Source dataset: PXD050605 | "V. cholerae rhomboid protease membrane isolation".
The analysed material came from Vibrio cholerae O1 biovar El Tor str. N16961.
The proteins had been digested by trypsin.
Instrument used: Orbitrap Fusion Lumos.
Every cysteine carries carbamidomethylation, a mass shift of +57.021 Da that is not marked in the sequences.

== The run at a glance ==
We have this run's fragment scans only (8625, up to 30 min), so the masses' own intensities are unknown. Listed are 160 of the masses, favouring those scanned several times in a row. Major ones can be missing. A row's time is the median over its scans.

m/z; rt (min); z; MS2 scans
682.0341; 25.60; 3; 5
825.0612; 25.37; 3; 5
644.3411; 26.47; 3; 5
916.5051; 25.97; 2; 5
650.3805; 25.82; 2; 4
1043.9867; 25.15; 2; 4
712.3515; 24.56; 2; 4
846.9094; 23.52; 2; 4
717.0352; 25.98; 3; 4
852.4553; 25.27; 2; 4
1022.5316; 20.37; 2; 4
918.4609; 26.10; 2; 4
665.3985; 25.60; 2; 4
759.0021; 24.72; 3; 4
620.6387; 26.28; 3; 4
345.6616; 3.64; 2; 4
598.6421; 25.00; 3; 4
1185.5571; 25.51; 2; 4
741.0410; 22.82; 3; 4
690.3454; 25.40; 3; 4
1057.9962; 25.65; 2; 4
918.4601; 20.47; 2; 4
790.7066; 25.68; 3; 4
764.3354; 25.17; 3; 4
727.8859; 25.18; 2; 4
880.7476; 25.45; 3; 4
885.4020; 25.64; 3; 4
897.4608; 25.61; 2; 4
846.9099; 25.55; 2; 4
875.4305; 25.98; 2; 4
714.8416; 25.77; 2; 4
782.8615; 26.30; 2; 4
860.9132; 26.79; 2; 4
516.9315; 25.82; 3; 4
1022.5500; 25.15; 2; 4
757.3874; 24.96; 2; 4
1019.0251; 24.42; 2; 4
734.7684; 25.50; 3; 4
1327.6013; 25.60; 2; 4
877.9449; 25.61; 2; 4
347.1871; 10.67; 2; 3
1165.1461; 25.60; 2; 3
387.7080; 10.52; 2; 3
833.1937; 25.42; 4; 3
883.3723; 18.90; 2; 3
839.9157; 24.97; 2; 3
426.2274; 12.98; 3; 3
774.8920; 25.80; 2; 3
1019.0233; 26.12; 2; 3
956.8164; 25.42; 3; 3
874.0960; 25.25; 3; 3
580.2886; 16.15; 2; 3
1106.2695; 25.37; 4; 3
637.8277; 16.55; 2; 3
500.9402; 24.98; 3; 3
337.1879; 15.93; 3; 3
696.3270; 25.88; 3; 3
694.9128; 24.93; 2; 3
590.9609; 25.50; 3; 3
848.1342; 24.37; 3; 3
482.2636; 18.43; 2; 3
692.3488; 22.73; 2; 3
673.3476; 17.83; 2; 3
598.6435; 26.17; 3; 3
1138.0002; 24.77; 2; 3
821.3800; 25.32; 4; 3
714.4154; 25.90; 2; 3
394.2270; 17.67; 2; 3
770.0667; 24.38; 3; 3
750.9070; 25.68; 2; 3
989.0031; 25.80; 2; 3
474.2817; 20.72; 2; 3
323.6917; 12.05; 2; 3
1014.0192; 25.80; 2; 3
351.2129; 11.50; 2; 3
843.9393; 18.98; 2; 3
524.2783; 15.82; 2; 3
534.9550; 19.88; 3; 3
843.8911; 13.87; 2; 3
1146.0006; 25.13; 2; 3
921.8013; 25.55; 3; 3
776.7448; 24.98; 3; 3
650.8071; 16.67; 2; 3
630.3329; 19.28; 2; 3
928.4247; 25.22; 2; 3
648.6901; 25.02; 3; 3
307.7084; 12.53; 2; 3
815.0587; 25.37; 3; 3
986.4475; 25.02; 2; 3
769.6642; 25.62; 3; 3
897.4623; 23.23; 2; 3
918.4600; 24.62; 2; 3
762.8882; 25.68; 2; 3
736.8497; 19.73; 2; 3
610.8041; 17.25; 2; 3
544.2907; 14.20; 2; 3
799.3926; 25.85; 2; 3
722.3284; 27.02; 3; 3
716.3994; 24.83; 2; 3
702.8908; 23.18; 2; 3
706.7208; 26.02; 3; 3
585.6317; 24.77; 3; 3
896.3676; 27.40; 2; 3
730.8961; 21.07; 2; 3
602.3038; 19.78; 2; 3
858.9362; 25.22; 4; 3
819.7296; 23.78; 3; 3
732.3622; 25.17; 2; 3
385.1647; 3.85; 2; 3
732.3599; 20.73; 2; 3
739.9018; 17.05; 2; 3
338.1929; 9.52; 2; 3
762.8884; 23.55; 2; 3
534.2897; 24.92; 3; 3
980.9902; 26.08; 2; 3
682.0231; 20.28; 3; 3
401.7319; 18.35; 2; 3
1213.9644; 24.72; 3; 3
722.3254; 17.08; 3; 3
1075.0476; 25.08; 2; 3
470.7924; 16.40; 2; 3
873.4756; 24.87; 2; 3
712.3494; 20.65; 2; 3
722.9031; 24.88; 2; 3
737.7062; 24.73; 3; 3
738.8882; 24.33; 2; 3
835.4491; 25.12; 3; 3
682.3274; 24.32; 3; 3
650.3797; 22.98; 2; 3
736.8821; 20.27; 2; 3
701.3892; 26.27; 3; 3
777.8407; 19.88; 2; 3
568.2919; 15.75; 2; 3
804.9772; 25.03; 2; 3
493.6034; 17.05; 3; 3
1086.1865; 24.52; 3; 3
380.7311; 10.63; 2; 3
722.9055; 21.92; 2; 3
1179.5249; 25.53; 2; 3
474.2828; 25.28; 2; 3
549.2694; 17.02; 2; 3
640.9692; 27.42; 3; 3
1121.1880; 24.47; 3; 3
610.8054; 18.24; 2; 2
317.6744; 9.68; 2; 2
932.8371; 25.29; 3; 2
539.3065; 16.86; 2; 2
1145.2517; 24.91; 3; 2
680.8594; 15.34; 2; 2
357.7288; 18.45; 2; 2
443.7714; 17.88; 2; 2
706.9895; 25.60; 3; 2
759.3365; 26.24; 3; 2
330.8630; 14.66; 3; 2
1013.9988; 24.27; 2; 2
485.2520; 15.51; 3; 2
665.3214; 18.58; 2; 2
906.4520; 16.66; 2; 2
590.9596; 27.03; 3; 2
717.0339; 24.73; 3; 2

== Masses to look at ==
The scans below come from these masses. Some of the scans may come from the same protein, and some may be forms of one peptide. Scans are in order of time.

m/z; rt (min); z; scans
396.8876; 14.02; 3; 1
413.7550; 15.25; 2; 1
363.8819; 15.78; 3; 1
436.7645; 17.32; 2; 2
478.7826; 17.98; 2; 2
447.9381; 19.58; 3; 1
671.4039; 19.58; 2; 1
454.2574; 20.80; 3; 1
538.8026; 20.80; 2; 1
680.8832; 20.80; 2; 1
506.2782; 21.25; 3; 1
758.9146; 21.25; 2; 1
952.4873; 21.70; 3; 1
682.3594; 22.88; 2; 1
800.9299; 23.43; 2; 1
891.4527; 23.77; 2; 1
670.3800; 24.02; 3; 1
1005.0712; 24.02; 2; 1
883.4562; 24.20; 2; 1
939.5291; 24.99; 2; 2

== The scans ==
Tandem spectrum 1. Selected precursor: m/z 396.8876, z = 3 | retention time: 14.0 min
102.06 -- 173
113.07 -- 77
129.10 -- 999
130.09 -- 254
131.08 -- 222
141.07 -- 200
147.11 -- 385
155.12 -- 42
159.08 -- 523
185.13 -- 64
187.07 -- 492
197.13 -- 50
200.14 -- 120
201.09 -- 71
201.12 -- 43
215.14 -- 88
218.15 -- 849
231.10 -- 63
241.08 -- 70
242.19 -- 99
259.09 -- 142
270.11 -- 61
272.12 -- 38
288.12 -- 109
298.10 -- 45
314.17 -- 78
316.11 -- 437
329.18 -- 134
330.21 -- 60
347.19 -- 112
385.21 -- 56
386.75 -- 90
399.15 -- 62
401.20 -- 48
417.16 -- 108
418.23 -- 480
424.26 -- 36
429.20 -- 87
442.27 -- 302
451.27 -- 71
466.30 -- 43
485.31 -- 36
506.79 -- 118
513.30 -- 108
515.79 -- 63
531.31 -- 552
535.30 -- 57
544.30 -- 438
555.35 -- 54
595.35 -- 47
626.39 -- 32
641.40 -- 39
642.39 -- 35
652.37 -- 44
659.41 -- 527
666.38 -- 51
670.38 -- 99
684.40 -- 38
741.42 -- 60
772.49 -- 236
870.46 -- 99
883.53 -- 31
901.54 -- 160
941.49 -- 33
Call: TGEEIKIAEAK (0.99)
From: DNA-binding protein HU-beta (hupB, Q9KQS9)
What each peak is: 102.06 immonium E, 129.10 y1-H2O, 130.09 y1-NH3, 131.08 a2, 141.07 b2-H2O, 147.11 y1, 159.08 b2, 185.13 internal IA, 187.07 internal GE, 200.14 y2-H2O, 201.09 internal AE, 201.12 y2-NH3, 218.15 y2, 231.10 internal EE-CO, 241.08 internal EE-H2O, 242.19 internal IK, 259.09 internal EE, 270.11 b3-H2O, 272.12 internal AEA, 288.12 b3, 298.10 internal GEE-H2O, 314.17 internal IAE, 316.11 internal GEE, 329.18 y3-H2O, 330.21 y6++, 347.19 y3, 385.21 internal IAEA, 386.75 y7++, 399.15 b4-H2O, 401.20 y4-NH3, 417.16 b4, 418.23 y4, 429.20 internal GEEI, 442.27 y8-H2O++, 451.27 y8++, 506.79 y9-H2O++, 513.30 y5-H2O, 515.79 y9++, 531.31 y5, 535.30 y10-H2O++, 544.30 y10++, 641.40 y6-H2O, 642.39 y6-NH3, 659.41 y6, 772.49 y7, 883.53 y8-H2O, 901.54 y8

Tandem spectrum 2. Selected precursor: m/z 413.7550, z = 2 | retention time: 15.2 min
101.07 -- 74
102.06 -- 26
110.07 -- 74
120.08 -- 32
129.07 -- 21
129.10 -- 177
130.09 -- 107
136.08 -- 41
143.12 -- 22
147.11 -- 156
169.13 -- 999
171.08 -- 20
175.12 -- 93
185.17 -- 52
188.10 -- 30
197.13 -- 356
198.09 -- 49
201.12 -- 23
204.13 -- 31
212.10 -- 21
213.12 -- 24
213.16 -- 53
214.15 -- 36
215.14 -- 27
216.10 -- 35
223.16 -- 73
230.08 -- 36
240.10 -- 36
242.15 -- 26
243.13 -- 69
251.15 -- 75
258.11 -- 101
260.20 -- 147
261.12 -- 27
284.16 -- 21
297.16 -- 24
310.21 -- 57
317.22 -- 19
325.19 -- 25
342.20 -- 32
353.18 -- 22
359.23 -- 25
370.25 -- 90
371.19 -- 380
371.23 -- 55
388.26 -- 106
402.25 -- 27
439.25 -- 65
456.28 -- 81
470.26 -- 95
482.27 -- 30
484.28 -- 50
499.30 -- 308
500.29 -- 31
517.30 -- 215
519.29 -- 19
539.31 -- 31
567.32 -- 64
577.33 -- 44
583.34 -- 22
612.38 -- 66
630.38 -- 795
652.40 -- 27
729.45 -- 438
Call: none found

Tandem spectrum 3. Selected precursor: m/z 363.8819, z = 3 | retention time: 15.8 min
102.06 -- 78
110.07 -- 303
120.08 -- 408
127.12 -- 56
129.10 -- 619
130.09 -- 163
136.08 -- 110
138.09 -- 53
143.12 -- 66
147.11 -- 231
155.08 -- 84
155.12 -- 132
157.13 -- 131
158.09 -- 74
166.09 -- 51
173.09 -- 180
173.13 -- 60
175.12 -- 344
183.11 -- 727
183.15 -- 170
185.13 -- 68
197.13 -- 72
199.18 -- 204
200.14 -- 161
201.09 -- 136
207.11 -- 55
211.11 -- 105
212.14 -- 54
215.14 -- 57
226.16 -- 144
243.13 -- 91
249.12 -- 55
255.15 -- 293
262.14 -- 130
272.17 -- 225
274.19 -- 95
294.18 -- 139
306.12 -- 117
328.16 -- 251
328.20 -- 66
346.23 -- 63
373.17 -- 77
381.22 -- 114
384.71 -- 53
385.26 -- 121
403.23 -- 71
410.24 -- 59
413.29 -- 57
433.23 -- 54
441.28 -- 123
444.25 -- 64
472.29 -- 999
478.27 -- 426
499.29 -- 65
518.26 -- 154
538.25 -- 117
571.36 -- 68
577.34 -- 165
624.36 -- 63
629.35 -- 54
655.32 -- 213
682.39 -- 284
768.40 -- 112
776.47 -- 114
Call: IAEAKVPSFK (0.99)
From: DNA-binding protein HU-beta (hupB, Q9KQS9)
What each peak is: 102.06 immonium E, 120.08 immonium F, 129.10 y1-H2O, 130.09 y1-NH3, 147.11 y1, 157.13 a2, 185.13 b2, 294.18 y2, 381.22 y3, 444.25 y8-H2O++, 478.27 y4, 577.34 y5, 776.47 y7

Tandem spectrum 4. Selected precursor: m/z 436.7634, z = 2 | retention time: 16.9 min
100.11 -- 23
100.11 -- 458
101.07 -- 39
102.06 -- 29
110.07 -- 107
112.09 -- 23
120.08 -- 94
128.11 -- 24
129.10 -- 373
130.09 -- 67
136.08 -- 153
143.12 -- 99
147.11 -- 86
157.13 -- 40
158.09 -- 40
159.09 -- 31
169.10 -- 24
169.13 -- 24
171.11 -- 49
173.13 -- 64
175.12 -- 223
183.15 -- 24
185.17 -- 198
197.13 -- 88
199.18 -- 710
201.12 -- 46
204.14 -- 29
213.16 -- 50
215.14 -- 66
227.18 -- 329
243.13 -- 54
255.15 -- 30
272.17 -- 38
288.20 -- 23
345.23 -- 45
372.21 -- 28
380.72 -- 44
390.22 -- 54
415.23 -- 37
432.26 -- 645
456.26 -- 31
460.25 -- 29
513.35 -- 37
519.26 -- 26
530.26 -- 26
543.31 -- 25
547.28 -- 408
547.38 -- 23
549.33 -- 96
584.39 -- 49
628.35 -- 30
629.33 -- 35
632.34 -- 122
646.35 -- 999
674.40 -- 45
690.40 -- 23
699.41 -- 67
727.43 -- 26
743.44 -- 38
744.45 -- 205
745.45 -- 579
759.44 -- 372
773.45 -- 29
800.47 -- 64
Call: ILVDSGIR (0.99)
From: L-lactate dehydrogenase (lldD, Q9KKW6)
What each peak is: 112.09 immonium R-NH3, 143.12 internal GI-CO, 158.09 y1-NH3, 171.11 internal GI, 175.12 y1, 185.17 internal LV-CO, 199.18 a2, 213.16 internal LV, 227.18 b2, 288.20 y2, 345.23 y3, 415.23 y4-NH3, 432.26 y4, 530.26 y5-NH3, 547.28 y5, 628.35 y6-H2O, 629.33 y6-NH3, 646.35 y6, 759.44 y7

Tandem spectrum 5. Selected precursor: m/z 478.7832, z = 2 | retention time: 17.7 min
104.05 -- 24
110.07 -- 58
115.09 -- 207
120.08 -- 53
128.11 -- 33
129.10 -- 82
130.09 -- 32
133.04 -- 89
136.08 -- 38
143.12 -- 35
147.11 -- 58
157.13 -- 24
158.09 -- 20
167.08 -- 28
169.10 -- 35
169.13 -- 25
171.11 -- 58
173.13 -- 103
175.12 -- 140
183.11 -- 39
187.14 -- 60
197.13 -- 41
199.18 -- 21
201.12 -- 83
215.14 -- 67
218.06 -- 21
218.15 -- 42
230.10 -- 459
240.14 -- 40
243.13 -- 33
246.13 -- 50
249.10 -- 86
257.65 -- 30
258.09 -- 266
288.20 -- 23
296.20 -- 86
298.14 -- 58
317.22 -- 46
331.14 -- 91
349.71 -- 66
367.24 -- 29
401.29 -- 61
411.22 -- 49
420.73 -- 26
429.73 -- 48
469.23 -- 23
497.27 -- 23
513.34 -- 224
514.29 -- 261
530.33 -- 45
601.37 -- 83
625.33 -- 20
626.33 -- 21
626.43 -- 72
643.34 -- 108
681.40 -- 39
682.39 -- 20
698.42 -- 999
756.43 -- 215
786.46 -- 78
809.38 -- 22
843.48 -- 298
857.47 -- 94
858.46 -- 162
Call: IGCLPVVAK (0.99)
From: Acetoin utilization protein AcuB, putative (VC_0737, Q9KTZ3)
What each peak is: 129.10 y1-H2O, 130.09 y1-NH3, 133.04 immonium C(cam), 143.12 a2, 147.11 y1, 171.11 b2, 201.12 y2-NH3, 218.15 y2, 317.22 y3, 331.14 b3, 513.34 y5, 626.43 y6, 786.46 y7, 843.48 y8

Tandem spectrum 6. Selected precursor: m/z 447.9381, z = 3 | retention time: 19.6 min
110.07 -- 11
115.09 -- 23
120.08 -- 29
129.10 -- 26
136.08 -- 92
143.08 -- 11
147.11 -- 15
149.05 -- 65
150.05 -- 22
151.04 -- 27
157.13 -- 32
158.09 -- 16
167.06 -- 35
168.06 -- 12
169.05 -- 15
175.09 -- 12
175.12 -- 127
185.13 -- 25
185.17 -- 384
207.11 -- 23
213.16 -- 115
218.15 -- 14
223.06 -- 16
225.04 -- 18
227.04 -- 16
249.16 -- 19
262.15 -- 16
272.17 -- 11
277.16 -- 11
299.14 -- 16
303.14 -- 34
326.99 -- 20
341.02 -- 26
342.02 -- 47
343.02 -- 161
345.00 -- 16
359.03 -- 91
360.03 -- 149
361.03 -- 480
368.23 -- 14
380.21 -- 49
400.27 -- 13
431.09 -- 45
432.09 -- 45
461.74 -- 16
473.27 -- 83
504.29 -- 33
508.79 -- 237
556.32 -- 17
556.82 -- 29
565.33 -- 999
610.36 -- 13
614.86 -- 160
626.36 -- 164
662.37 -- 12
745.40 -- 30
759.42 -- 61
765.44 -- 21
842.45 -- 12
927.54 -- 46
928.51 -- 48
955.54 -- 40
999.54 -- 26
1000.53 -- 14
Call: LVLAYRPGSPLR (0.99)
From: Transcriptional regulator, LysR family (VC_2636, Q9KNU4)
What each peak is: 136.08 immonium Y, 157.13 internal LA-CO, 158.09 y1-NH3, 175.12 y1, 185.13 internal LA, 185.17 a2, 213.16 b2, 368.23 y3-NH3, 473.27 y8++, 504.29 internal LAYR, 508.79 y9++, 556.32 y10-H2O++, 556.82 y10-NH3++, 565.33 y10++, 614.86 y11++, 626.36 y6, 765.44 y7-NH3, 999.54 y9-NH3

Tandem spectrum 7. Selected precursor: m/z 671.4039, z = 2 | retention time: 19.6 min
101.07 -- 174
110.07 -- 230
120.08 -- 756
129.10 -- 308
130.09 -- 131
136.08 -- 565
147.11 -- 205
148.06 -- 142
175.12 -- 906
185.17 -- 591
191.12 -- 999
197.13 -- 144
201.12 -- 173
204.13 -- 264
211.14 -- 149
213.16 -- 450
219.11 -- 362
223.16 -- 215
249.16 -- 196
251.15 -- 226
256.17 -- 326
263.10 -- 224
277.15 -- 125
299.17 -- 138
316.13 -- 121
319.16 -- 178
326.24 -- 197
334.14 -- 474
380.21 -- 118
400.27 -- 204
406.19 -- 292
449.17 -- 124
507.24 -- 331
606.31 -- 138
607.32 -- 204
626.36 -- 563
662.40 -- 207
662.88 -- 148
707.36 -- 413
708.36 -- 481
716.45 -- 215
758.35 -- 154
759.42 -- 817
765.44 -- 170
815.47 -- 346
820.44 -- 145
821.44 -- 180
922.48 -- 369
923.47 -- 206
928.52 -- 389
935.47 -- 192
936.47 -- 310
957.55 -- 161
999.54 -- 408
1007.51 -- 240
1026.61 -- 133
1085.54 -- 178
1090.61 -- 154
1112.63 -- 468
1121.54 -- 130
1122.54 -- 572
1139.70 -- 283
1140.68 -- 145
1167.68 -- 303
The same neutral mass as scan 6, in a different charge state and at about the same time. Recurring here: scan 6's b2, y1 and y6.
Call: LVLAYRPGSPLR (0.90)
From: Transcriptional regulator, LysR family (VC_2636, Q9KNU4)
What each peak is: 136.08 immonium Y, 175.12 y1, 185.17 a2, 213.16 b2, 326.24 b3, 626.36 y6, 662.40 precursor-H2O++, 716.45 b6, 765.44 y7-NH3, 957.55 b9, 999.54 y9-NH3, 1112.63 y10-NH3, 1139.70 a11, 1167.68 b11

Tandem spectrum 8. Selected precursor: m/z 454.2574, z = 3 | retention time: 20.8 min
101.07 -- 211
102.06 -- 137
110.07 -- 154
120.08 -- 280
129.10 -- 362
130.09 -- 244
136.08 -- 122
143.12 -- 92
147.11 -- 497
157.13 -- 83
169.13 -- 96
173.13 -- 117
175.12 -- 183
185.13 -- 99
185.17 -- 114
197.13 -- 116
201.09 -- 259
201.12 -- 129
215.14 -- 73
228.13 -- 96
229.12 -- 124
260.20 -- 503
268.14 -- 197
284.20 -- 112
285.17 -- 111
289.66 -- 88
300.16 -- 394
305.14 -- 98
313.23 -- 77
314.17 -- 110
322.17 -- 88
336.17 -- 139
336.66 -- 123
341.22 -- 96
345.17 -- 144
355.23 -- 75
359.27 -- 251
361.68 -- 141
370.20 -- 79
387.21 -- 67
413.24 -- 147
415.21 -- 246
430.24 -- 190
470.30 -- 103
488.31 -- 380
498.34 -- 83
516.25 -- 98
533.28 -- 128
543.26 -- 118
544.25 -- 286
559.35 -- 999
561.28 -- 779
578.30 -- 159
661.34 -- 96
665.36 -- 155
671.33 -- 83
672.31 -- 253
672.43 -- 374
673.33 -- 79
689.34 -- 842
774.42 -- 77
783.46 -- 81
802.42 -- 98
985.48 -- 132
Call: QRFEQLAEVIK (0.99)
From: Transcriptional regulator, LysR family (VC_2636, Q9KNU4)
What each peak is: 101.07 a1, 102.06 immonium E, 120.08 immonium F, 129.10 y1-H2O, 130.09 y1-NH3, 147.11 y1, 157.13 internal LA-CO, 185.13 internal LA, 201.09 internal AE, 201.12 internal EV-CO, 229.12 internal EV, 260.20 y2, 268.14 b2-NH3, 285.17 b2, 300.16 internal AEV, 336.17 b5-H2O++, 345.17 b5++, 359.27 y3, 413.24 internal LAEV, 415.21 b3-NH3, 470.30 y4-H2O, 488.31 y4, 533.28 a4, 544.25 b4-NH3, 559.35 y5, 561.28 b4, 661.34 a5, 671.33 b5-H2O, 672.31 b5-NH3, 672.43 y6, 689.34 b5, 774.42 a6, 783.46 y7-NH3, 802.42 b6, 985.48 b8-NH3

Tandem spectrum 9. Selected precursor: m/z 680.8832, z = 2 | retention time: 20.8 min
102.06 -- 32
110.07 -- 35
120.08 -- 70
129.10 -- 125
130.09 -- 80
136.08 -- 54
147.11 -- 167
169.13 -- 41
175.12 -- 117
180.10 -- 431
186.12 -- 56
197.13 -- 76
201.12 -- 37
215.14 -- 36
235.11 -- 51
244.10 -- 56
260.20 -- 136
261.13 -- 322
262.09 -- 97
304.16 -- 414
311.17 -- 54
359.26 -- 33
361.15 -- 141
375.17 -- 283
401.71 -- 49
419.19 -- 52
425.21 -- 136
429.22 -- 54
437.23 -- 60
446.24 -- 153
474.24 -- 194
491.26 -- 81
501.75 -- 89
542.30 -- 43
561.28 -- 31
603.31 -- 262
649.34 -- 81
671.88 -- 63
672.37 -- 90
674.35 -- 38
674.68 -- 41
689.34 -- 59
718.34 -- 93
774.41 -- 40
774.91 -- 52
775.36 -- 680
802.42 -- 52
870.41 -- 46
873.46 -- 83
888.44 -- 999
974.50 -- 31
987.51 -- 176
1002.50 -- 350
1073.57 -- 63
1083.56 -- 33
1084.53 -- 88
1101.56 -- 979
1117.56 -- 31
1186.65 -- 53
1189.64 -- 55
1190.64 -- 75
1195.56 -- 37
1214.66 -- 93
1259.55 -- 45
Same neutral mass as scan 8, in a different charge state and at about the same time. Recurring here: that scan's b4, b5, b6, y1, y2 and y3.
Call: QRFEQLAEVIK (0.99)
From: Transcriptional regulator, LysR family (VC_2636, Q9KNU4)
What each peak is: 102.06 immonium E, 120.08 immonium F, 129.10 y1-H2O, 130.09 y1-NH3, 147.11 y1, 260.20 y2, 359.26 y3, 401.71 b6++, 437.23 b7++, 501.75 b8++, 561.28 b4, 671.88 precursor-H2O++, 672.37 precursor-NH3++, 689.34 b5, 802.42 b6, 873.46 b7, 974.50 a8, 1002.50 b8, 1083.56 b9-H2O, 1084.53 b9-NH3, 1186.65 a10, 1214.66 b10

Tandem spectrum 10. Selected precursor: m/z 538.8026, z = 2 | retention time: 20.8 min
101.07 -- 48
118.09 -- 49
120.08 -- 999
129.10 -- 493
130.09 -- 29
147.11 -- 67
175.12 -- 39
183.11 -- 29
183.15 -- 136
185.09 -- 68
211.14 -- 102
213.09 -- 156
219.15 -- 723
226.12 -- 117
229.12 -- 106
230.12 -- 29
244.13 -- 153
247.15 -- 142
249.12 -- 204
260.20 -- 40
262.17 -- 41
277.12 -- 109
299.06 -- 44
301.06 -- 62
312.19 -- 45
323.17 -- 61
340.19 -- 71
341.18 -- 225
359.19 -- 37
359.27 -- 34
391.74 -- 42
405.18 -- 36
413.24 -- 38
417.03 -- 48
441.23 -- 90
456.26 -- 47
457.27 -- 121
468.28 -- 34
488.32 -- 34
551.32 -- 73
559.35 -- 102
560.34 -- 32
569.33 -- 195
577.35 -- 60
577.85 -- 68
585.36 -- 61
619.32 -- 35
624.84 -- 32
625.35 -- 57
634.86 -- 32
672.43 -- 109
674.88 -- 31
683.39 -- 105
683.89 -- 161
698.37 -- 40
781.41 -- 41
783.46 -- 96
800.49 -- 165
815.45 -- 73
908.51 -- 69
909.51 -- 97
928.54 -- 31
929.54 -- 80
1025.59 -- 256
Relative to scan 8, this peptide measures about 284.16 Da lighter. Shared peaks include that scan's y1, y2, y3, y4, y5 and y6. Moved by the same mass: that scan's b4 to 277.12 (b2 here), b5 to 405.18 (b3 here).
Call: FEQLAEVIK (0.99)
From: Transcriptional regulator, LysR family (VC_2636, Q9KNU4)
What each peak is: 101.07 immonium Q, 120.08 immonium F, 129.10 y1-H2O, 130.09 y1-NH3, 147.11 y1, 249.12 a2, 260.20 y2, 277.12 b2, 359.27 y3, 391.74 y7-H2O++, 405.18 b3, 413.24 internal LAEV, 456.26 y8-H2O++, 488.32 y4, 559.35 y5, 672.43 y6, 783.46 y7-NH3, 800.49 y7, 929.54 y8

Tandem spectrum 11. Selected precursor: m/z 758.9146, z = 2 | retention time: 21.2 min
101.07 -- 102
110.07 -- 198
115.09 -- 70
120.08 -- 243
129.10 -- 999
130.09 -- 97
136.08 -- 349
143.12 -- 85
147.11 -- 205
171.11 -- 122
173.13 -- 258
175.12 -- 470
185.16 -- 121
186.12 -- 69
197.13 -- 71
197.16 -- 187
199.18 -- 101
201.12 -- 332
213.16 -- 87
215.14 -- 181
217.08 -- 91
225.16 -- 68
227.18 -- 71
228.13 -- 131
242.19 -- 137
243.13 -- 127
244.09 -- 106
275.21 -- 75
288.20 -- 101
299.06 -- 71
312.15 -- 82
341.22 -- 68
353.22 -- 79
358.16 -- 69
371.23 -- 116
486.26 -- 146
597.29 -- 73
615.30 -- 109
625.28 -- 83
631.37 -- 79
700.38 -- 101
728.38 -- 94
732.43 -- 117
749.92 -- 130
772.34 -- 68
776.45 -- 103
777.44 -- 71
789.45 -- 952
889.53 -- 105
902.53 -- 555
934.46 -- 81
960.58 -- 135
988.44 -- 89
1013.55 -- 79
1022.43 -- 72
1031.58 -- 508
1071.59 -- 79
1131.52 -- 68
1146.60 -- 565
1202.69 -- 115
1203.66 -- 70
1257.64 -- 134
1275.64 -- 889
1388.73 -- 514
Call: KLEDEIGTTLLER (0.99)
From: Transcriptional regulator, LysR family (VC_2636, Q9KNU4)
What each peak is: 143.12 internal IG-CO, 171.11 internal IG, 175.12 y1, 197.13 internal TL-H2O, 199.18 internal LL-CO, 215.14 internal TL, 225.16 b2-NH3, 227.18 internal LL, 242.19 b2, 243.13 internal LE, 353.22 b3-H2O, 358.16 internal LED, 371.23 b3, 486.26 b4, 597.29 b5-H2O, 615.30 b5, 631.37 y5, 728.38 b6, 732.43 y6, 749.92 precursor-H2O++, 789.45 y7, 902.53 y8, 1031.58 y9, 1146.60 y10, 1257.64 y11-H2O, 1275.64 y11, 1388.73 y12

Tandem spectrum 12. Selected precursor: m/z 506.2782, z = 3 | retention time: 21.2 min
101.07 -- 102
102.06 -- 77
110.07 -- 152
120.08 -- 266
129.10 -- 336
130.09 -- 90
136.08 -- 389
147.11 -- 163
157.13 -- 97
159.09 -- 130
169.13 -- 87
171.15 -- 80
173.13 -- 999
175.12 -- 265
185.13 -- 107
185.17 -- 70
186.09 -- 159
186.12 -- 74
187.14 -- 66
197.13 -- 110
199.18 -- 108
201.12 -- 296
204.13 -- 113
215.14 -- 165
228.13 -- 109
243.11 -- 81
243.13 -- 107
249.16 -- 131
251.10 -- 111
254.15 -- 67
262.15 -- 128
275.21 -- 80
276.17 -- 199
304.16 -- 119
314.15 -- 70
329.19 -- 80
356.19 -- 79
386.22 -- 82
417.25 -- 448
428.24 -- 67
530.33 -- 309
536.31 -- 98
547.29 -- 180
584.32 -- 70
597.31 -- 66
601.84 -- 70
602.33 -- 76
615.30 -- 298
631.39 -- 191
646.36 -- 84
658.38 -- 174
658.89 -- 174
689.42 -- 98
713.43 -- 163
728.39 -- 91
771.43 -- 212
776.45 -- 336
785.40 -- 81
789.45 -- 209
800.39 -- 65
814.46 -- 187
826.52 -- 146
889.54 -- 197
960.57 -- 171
Same neutral mass as scan 11, in a different charge state and at about the same time. Recurring here: that scan's b5, b6, y1, y5 and y7.
Call: KLEDEIGTTLLER (0.99)
From: Transcriptional regulator, LysR family (VC_2636, Q9KNU4)
What each peak is: 102.06 immonium E, 175.12 y1, 304.16 y2, 386.22 y7-H2O++, 417.25 y3, 530.33 y4, 615.30 b5, 631.39 y5, 728.39 b6, 771.43 y7-H2O, 785.40 b7, 789.45 y7

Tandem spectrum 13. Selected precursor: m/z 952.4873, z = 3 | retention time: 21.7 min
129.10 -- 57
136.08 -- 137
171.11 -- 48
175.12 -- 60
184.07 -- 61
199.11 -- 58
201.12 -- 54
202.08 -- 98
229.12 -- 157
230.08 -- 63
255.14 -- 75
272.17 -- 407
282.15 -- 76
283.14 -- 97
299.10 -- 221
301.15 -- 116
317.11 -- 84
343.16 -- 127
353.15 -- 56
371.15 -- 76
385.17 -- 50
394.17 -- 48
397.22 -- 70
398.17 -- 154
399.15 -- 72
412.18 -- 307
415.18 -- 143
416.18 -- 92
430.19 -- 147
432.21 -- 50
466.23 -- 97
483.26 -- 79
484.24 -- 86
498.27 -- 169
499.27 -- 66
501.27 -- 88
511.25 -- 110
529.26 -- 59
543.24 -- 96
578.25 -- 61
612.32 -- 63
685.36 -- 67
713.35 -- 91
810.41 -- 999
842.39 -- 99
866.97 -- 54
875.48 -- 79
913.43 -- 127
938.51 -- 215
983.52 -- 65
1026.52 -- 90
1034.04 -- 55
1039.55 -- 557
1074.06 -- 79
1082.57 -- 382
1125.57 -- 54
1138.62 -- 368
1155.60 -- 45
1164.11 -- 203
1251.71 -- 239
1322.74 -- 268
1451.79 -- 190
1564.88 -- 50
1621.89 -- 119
Call: LDNSVYPTTDQGLEALVTKPTNPEPR (0.99)
From: Type II secretion system core protein G (epsG, P45773)
What each peak is: 136.08 immonium Y, 171.11 internal GL, 175.12 y1, 184.07 internal NS-H2O, 199.11 internal PT, 201.12 a2, 202.08 internal NS, 229.12 b2, 230.08 internal DN, 255.14 y2-NH3, 272.17 y2, 283.14 internal NSV-H2O, 299.10 internal DNS-H2O, 301.15 internal NSV, 317.11 internal DNS, 343.16 b3, 412.18 b4-H2O, 415.18 internal PTTD, 416.18 internal DNSV, 430.19 b4, 498.27 y4, 501.27 a5, 511.25 b5-H2O, 529.26 b5, 543.24 internal PTTDQ, 612.32 y5, 810.41 y7, 866.97 y16-NH3++, 875.48 y16++, 938.51 y8, 983.52 y18++, 1034.04 y19++, 1039.55 y9, 1074.06 y20-NH3++, 1082.57 y20++, 1138.62 y10, 1155.60 y21-NH3++, 1164.11 y21++, 1251.71 y11, 1322.74 y12, 1451.79 y13, 1564.88 y14, 1621.89 y15

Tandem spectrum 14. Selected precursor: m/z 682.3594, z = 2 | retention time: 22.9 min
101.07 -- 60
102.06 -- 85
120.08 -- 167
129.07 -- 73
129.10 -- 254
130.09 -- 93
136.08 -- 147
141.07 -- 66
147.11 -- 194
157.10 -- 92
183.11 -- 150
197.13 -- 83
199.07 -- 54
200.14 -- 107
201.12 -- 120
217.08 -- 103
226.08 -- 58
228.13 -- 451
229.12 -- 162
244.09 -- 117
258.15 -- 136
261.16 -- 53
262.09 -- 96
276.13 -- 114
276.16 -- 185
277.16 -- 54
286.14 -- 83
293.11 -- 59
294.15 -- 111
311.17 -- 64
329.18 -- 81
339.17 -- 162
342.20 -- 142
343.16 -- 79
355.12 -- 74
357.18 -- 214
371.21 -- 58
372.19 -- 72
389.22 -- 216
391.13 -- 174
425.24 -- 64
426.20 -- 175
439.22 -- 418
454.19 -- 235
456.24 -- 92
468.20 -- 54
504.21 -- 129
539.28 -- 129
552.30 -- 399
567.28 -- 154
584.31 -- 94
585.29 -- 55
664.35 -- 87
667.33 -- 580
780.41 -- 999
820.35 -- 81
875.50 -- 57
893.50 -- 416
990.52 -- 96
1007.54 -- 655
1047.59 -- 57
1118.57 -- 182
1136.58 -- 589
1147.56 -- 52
Call: AGVENLLDLYEK (0.99)
From: L-lactate dehydrogenase (lldD, Q9KKW6)
What each peak is: 101.07 a2, 102.06 immonium E, 129.07 b2, 129.10 y1-H2O, 130.09 y1-NH3, 136.08 immonium Y, 147.11 y1, 157.10 internal GV, 200.14 a3, 201.12 internal VE-CO, 226.08 internal EN-H2O, 228.13 b3, 229.12 internal VE, 244.09 internal EN, 258.15 y2-H2O, 276.16 y2, 277.16 internal LY, 286.14 internal GVE, 293.11 internal YE, 329.18 a4, 339.17 b4-H2O, 342.20 internal LLD, 343.16 internal VEN, 357.18 b4, 439.22 y3, 454.19 b5-NH3, 552.30 y4, 567.28 b6-NH3, 584.31 b6, 667.33 y5, 780.41 y6, 893.50 y7, 990.52 y8-NH3, 1007.54 y8, 1118.57 y9-H2O, 1136.58 y9

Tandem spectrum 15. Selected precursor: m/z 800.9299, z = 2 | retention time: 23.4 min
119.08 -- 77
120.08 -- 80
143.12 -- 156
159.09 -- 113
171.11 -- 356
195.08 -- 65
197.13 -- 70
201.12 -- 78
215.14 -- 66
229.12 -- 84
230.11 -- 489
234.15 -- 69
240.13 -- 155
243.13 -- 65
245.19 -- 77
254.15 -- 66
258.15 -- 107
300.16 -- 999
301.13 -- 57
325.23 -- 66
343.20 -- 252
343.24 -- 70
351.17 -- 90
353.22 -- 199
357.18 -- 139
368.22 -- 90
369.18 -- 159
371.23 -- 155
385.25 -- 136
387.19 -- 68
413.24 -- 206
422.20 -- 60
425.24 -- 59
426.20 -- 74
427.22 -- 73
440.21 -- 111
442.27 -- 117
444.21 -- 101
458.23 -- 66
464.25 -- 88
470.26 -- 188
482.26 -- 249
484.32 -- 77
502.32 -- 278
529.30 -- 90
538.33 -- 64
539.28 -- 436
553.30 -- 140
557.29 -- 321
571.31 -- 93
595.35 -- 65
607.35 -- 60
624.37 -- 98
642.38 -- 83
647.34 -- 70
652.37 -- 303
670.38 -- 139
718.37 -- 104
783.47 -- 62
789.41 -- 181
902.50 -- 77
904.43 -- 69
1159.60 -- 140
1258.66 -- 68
Call: TQLVEQIAANADISK (0.99)
From: DNA-binding protein HU-beta (hupB, Q9KQS9)
What each peak is: 230.11 b2, 234.15 y2, 300.16 internal ADI, 343.20 b3, 357.18 internal VEQ, 387.19 internal ADIS, 425.24 b4-NH3, 442.27 b4, 470.26 internal QLVE, 553.30 b5-H2O, 571.31 b5, 647.34 y6, 718.37 y7, 789.41 y8, 902.50 y9, 1159.60 y11, 1258.66 y12

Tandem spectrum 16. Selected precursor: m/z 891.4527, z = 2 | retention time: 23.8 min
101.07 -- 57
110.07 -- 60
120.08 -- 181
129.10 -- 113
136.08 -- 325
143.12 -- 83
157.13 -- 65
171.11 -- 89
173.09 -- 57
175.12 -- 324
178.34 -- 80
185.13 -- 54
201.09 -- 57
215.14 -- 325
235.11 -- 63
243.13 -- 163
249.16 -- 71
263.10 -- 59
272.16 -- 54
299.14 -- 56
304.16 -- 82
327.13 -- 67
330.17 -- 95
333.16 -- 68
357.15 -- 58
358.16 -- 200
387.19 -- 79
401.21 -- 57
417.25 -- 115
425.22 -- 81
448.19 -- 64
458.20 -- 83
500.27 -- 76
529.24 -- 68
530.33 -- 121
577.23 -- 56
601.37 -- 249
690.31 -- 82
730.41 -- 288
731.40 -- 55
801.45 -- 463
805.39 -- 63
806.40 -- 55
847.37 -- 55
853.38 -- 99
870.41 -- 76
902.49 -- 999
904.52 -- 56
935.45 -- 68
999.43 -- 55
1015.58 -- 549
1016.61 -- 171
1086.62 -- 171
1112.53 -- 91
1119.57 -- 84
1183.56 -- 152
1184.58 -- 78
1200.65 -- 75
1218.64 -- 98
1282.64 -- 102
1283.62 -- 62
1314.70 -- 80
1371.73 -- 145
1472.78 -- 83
Call: AVTDIVALENALDM[Oxidation]YK (0.99)
From: Type II secretion system core protein G (epsG, P45773)
What each peak is: 129.10 y1-H2O, 136.08 immonium Y, 143.12 a2, 171.11 b2, 272.16 b3, 387.19 b4, 500.27 b5, 806.40 y14++, 853.38 y7-NH3, 870.41 y7, 935.45 y8-CH4SO, 999.43 y8, 1112.53 y9, 1119.57 y10-CH4SO, 1183.56 y10, 1218.64 y11-CH4SO, 1282.64 y11

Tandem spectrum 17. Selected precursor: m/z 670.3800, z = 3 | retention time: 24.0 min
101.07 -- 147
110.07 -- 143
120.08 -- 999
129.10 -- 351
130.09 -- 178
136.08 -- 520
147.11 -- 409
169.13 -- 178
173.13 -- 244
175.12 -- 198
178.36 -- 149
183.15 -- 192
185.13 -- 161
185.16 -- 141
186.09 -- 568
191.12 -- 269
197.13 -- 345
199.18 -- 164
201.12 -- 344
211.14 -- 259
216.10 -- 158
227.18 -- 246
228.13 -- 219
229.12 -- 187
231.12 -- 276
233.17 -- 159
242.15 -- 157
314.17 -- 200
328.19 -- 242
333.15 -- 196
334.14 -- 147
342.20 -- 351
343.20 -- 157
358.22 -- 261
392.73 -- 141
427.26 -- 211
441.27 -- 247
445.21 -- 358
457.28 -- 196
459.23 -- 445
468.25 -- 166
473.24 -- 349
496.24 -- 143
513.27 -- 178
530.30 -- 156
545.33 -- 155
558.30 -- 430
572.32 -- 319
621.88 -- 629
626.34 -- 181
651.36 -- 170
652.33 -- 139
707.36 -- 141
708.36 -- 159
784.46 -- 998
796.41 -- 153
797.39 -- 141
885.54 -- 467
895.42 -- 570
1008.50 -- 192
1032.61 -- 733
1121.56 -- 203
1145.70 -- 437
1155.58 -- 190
Call: QLDGVLSTVQALPAIADAVK (0.90)
From: L-lactate dehydrogenase (lldD, Q9KKW6)
What each peak is: 101.07 a1, 129.10 y1-H2O, 130.09 y1-NH3, 147.11 y1, 242.15 b2, 392.73 y8++, 496.24 b5-NH3, 513.27 b5, 784.46 y8, 796.41 b8-H2O

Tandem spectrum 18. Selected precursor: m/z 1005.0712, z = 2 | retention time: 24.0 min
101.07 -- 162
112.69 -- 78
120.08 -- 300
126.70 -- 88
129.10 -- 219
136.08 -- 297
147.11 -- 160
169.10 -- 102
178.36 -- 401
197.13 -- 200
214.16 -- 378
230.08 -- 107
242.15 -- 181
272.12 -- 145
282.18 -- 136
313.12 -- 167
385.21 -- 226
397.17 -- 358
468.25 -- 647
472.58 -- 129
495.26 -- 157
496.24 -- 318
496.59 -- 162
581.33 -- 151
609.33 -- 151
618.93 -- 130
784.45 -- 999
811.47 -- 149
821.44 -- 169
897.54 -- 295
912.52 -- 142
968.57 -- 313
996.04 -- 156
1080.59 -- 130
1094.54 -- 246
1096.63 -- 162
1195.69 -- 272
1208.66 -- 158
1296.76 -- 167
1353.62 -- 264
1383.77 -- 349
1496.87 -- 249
The same neutral mass as scan 17, in a different charge state and at about the same time. Shared peaks include that scan's b2, y1 and y8.
Call: QLDGVLSTVQALPAIADAVK (0.99)
From: L-lactate dehydrogenase (lldD, Q9KKW6)
What each peak is: 101.07 a1, 129.10 y1-H2O, 147.11 y1, 169.10 internal PA, 214.16 a2, 242.15 b2, 272.12 internal DGV, 282.18 internal ALP, 385.21 internal LDGV, 397.17 b4-NH3, 468.25 internal PAIAD, 495.26 b5-H2O, 496.24 b5-NH3, 609.33 b6-NH3, 784.45 y8, 897.54 y9, 968.57 y10, 996.04 precursor-H2O++, 1096.63 y11, 1195.69 y12, 1208.66 b12-NH3, 1296.76 y13, 1383.77 y14, 1496.87 y15

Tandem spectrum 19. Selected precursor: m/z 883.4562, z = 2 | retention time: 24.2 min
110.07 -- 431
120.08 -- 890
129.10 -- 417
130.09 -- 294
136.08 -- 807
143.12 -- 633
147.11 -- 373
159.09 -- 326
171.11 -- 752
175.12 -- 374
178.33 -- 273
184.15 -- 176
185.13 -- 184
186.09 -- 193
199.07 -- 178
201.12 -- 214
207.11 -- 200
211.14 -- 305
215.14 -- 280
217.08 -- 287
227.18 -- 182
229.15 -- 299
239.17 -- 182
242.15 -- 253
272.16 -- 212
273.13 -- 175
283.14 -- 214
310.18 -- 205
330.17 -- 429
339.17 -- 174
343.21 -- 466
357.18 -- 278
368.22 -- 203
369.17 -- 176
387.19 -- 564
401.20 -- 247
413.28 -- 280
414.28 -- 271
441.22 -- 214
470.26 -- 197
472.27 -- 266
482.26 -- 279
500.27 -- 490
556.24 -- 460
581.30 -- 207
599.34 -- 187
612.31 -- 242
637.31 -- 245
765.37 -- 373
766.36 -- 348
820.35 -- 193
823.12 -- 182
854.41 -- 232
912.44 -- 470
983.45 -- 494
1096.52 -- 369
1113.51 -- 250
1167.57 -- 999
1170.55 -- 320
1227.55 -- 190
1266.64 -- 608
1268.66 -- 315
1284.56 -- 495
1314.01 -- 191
Against scan 16, this peptide measures about 15.99 Da lighter. Shared peaks include that scan's b2, b3, b4 and b5. Moved by the same mass: scan 16's y7 to 854.41, y8 to 983.45, y9 to 1096.52, y10 to 1167.57, y11 to 1266.64.
Call: AVTDIVALENALDMYK (0.99)
From: Type II secretion system core protein G (epsG, P45773)
What each peak is: 129.10 y1-H2O, 130.09 y1-NH3, 136.08 immonium Y, 143.12 a2, 147.11 y1, 171.11 b2, 272.16 b3, 310.18 y2, 330.17 internal TDI, 369.17 b4-H2O, 387.19 b4, 472.27 a5, 482.26 b5-H2O, 500.27 b5, 556.24 y4, 599.34 b6, 854.41 y7, 983.45 y8, 1096.52 y9, 1167.57 y10, 1266.64 y11

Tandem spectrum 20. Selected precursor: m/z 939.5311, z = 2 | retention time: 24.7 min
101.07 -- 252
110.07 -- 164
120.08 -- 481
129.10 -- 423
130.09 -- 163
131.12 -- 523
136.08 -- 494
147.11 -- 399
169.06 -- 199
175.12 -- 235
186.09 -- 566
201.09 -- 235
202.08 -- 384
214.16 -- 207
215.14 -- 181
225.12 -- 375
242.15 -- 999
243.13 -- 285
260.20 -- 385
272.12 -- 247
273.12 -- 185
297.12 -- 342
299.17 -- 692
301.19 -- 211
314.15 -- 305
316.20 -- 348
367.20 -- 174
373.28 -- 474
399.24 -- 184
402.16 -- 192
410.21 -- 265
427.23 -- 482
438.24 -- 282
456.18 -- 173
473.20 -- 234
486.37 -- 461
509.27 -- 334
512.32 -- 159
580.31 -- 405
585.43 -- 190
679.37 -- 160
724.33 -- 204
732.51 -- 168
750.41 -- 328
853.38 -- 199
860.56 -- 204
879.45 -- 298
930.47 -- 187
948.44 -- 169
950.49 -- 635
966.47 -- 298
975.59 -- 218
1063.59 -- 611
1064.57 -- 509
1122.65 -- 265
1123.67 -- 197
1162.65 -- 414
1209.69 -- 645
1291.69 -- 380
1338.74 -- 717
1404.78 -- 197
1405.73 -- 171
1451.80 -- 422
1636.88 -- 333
Call: none found
Some peaks fit a peptide that may have been co-isolated: SNAEALEVIAEAVAAAGYK (2+, m/z 938.99): 147.11 y1, 202.08 b2, 273.12 b3, 367.20 y3, 402.16 b4, 438.24 y4, 473.20 b5, 509.27 y5, 580.31 y6, 679.37 y7, 879.45 y9, 950.49 y10, 1063.59 y11, 1162.65 y12, 1291.69 y13, 1404.78 y14

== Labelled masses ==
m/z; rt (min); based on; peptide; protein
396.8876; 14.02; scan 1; TGEEIKIAEAK; hupB
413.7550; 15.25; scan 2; no label; -
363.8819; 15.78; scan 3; IAEAKVPSFK; hupB
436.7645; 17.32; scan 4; ILVDSGIR; lldD
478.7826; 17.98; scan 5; IGCLPVVAK; Acetoin utilization protein AcuB, putative (Q9KTZ3)
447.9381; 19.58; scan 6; LVLAYRPGSPLR; Transcriptional regulator, LysR family (Q9KNU4)
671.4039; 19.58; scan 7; LVLAYRPGSPLR; Transcriptional regulator, LysR family (Q9KNU4)
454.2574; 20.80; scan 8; QRFEQLAEVIK; Transcriptional regulator, LysR family (Q9KNU4)
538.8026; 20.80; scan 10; FEQLAEVIK; Transcriptional regulator, LysR family (Q9KNU4)
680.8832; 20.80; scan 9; QRFEQLAEVIK; Transcriptional regulator, LysR family (Q9KNU4)
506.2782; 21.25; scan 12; KLEDEIGTTLLER; Transcriptional regulator, LysR family (Q9KNU4)
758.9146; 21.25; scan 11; KLEDEIGTTLLER; Transcriptional regulator, LysR family (Q9KNU4)
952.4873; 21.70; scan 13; LDNSVYPTTDQGLEALVTKPTNPEPR; epsG
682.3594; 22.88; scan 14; AGVENLLDLYEK; lldD
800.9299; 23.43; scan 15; TQLVEQIAANADISK; hupB
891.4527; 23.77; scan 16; AVTDIVALENALDM[Oxidation]YK; epsG
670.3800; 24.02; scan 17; QLDGVLSTVQALPAIADAVK; lldD
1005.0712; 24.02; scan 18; QLDGVLSTVQALPAIADAVK; lldD
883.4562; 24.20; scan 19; AVTDIVALENALDMYK; epsG
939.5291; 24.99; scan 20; no label; -

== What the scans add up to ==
- Scans 1, 3 and 15: 3 peptides of DNA-binding protein HU-beta (hupB, Q9KQS9). These scans cover residues 4-18 and 65-80 of its 90 residues.
- Scans 4, 14, 17 and 18: 3 peptides of L-lactate dehydrogenase (lldD, Q9KKW6). These scans cover residues 279-298, 303-310 and 342-353 of its 378 residues.
- Scans 6, 7, 8, 9, 10, 11 and 12: 4 peptides of Transcriptional regulator, LysR family (VC_2636, Q9KNU4). These scans cover residues 38-50 and 268-290 of its 297 residues.
- Scans 13, 16 and 19: 2 peptides of Type II secretion system core protein G (epsG, P45773). These scans cover residues 45-86 of its 146 residues.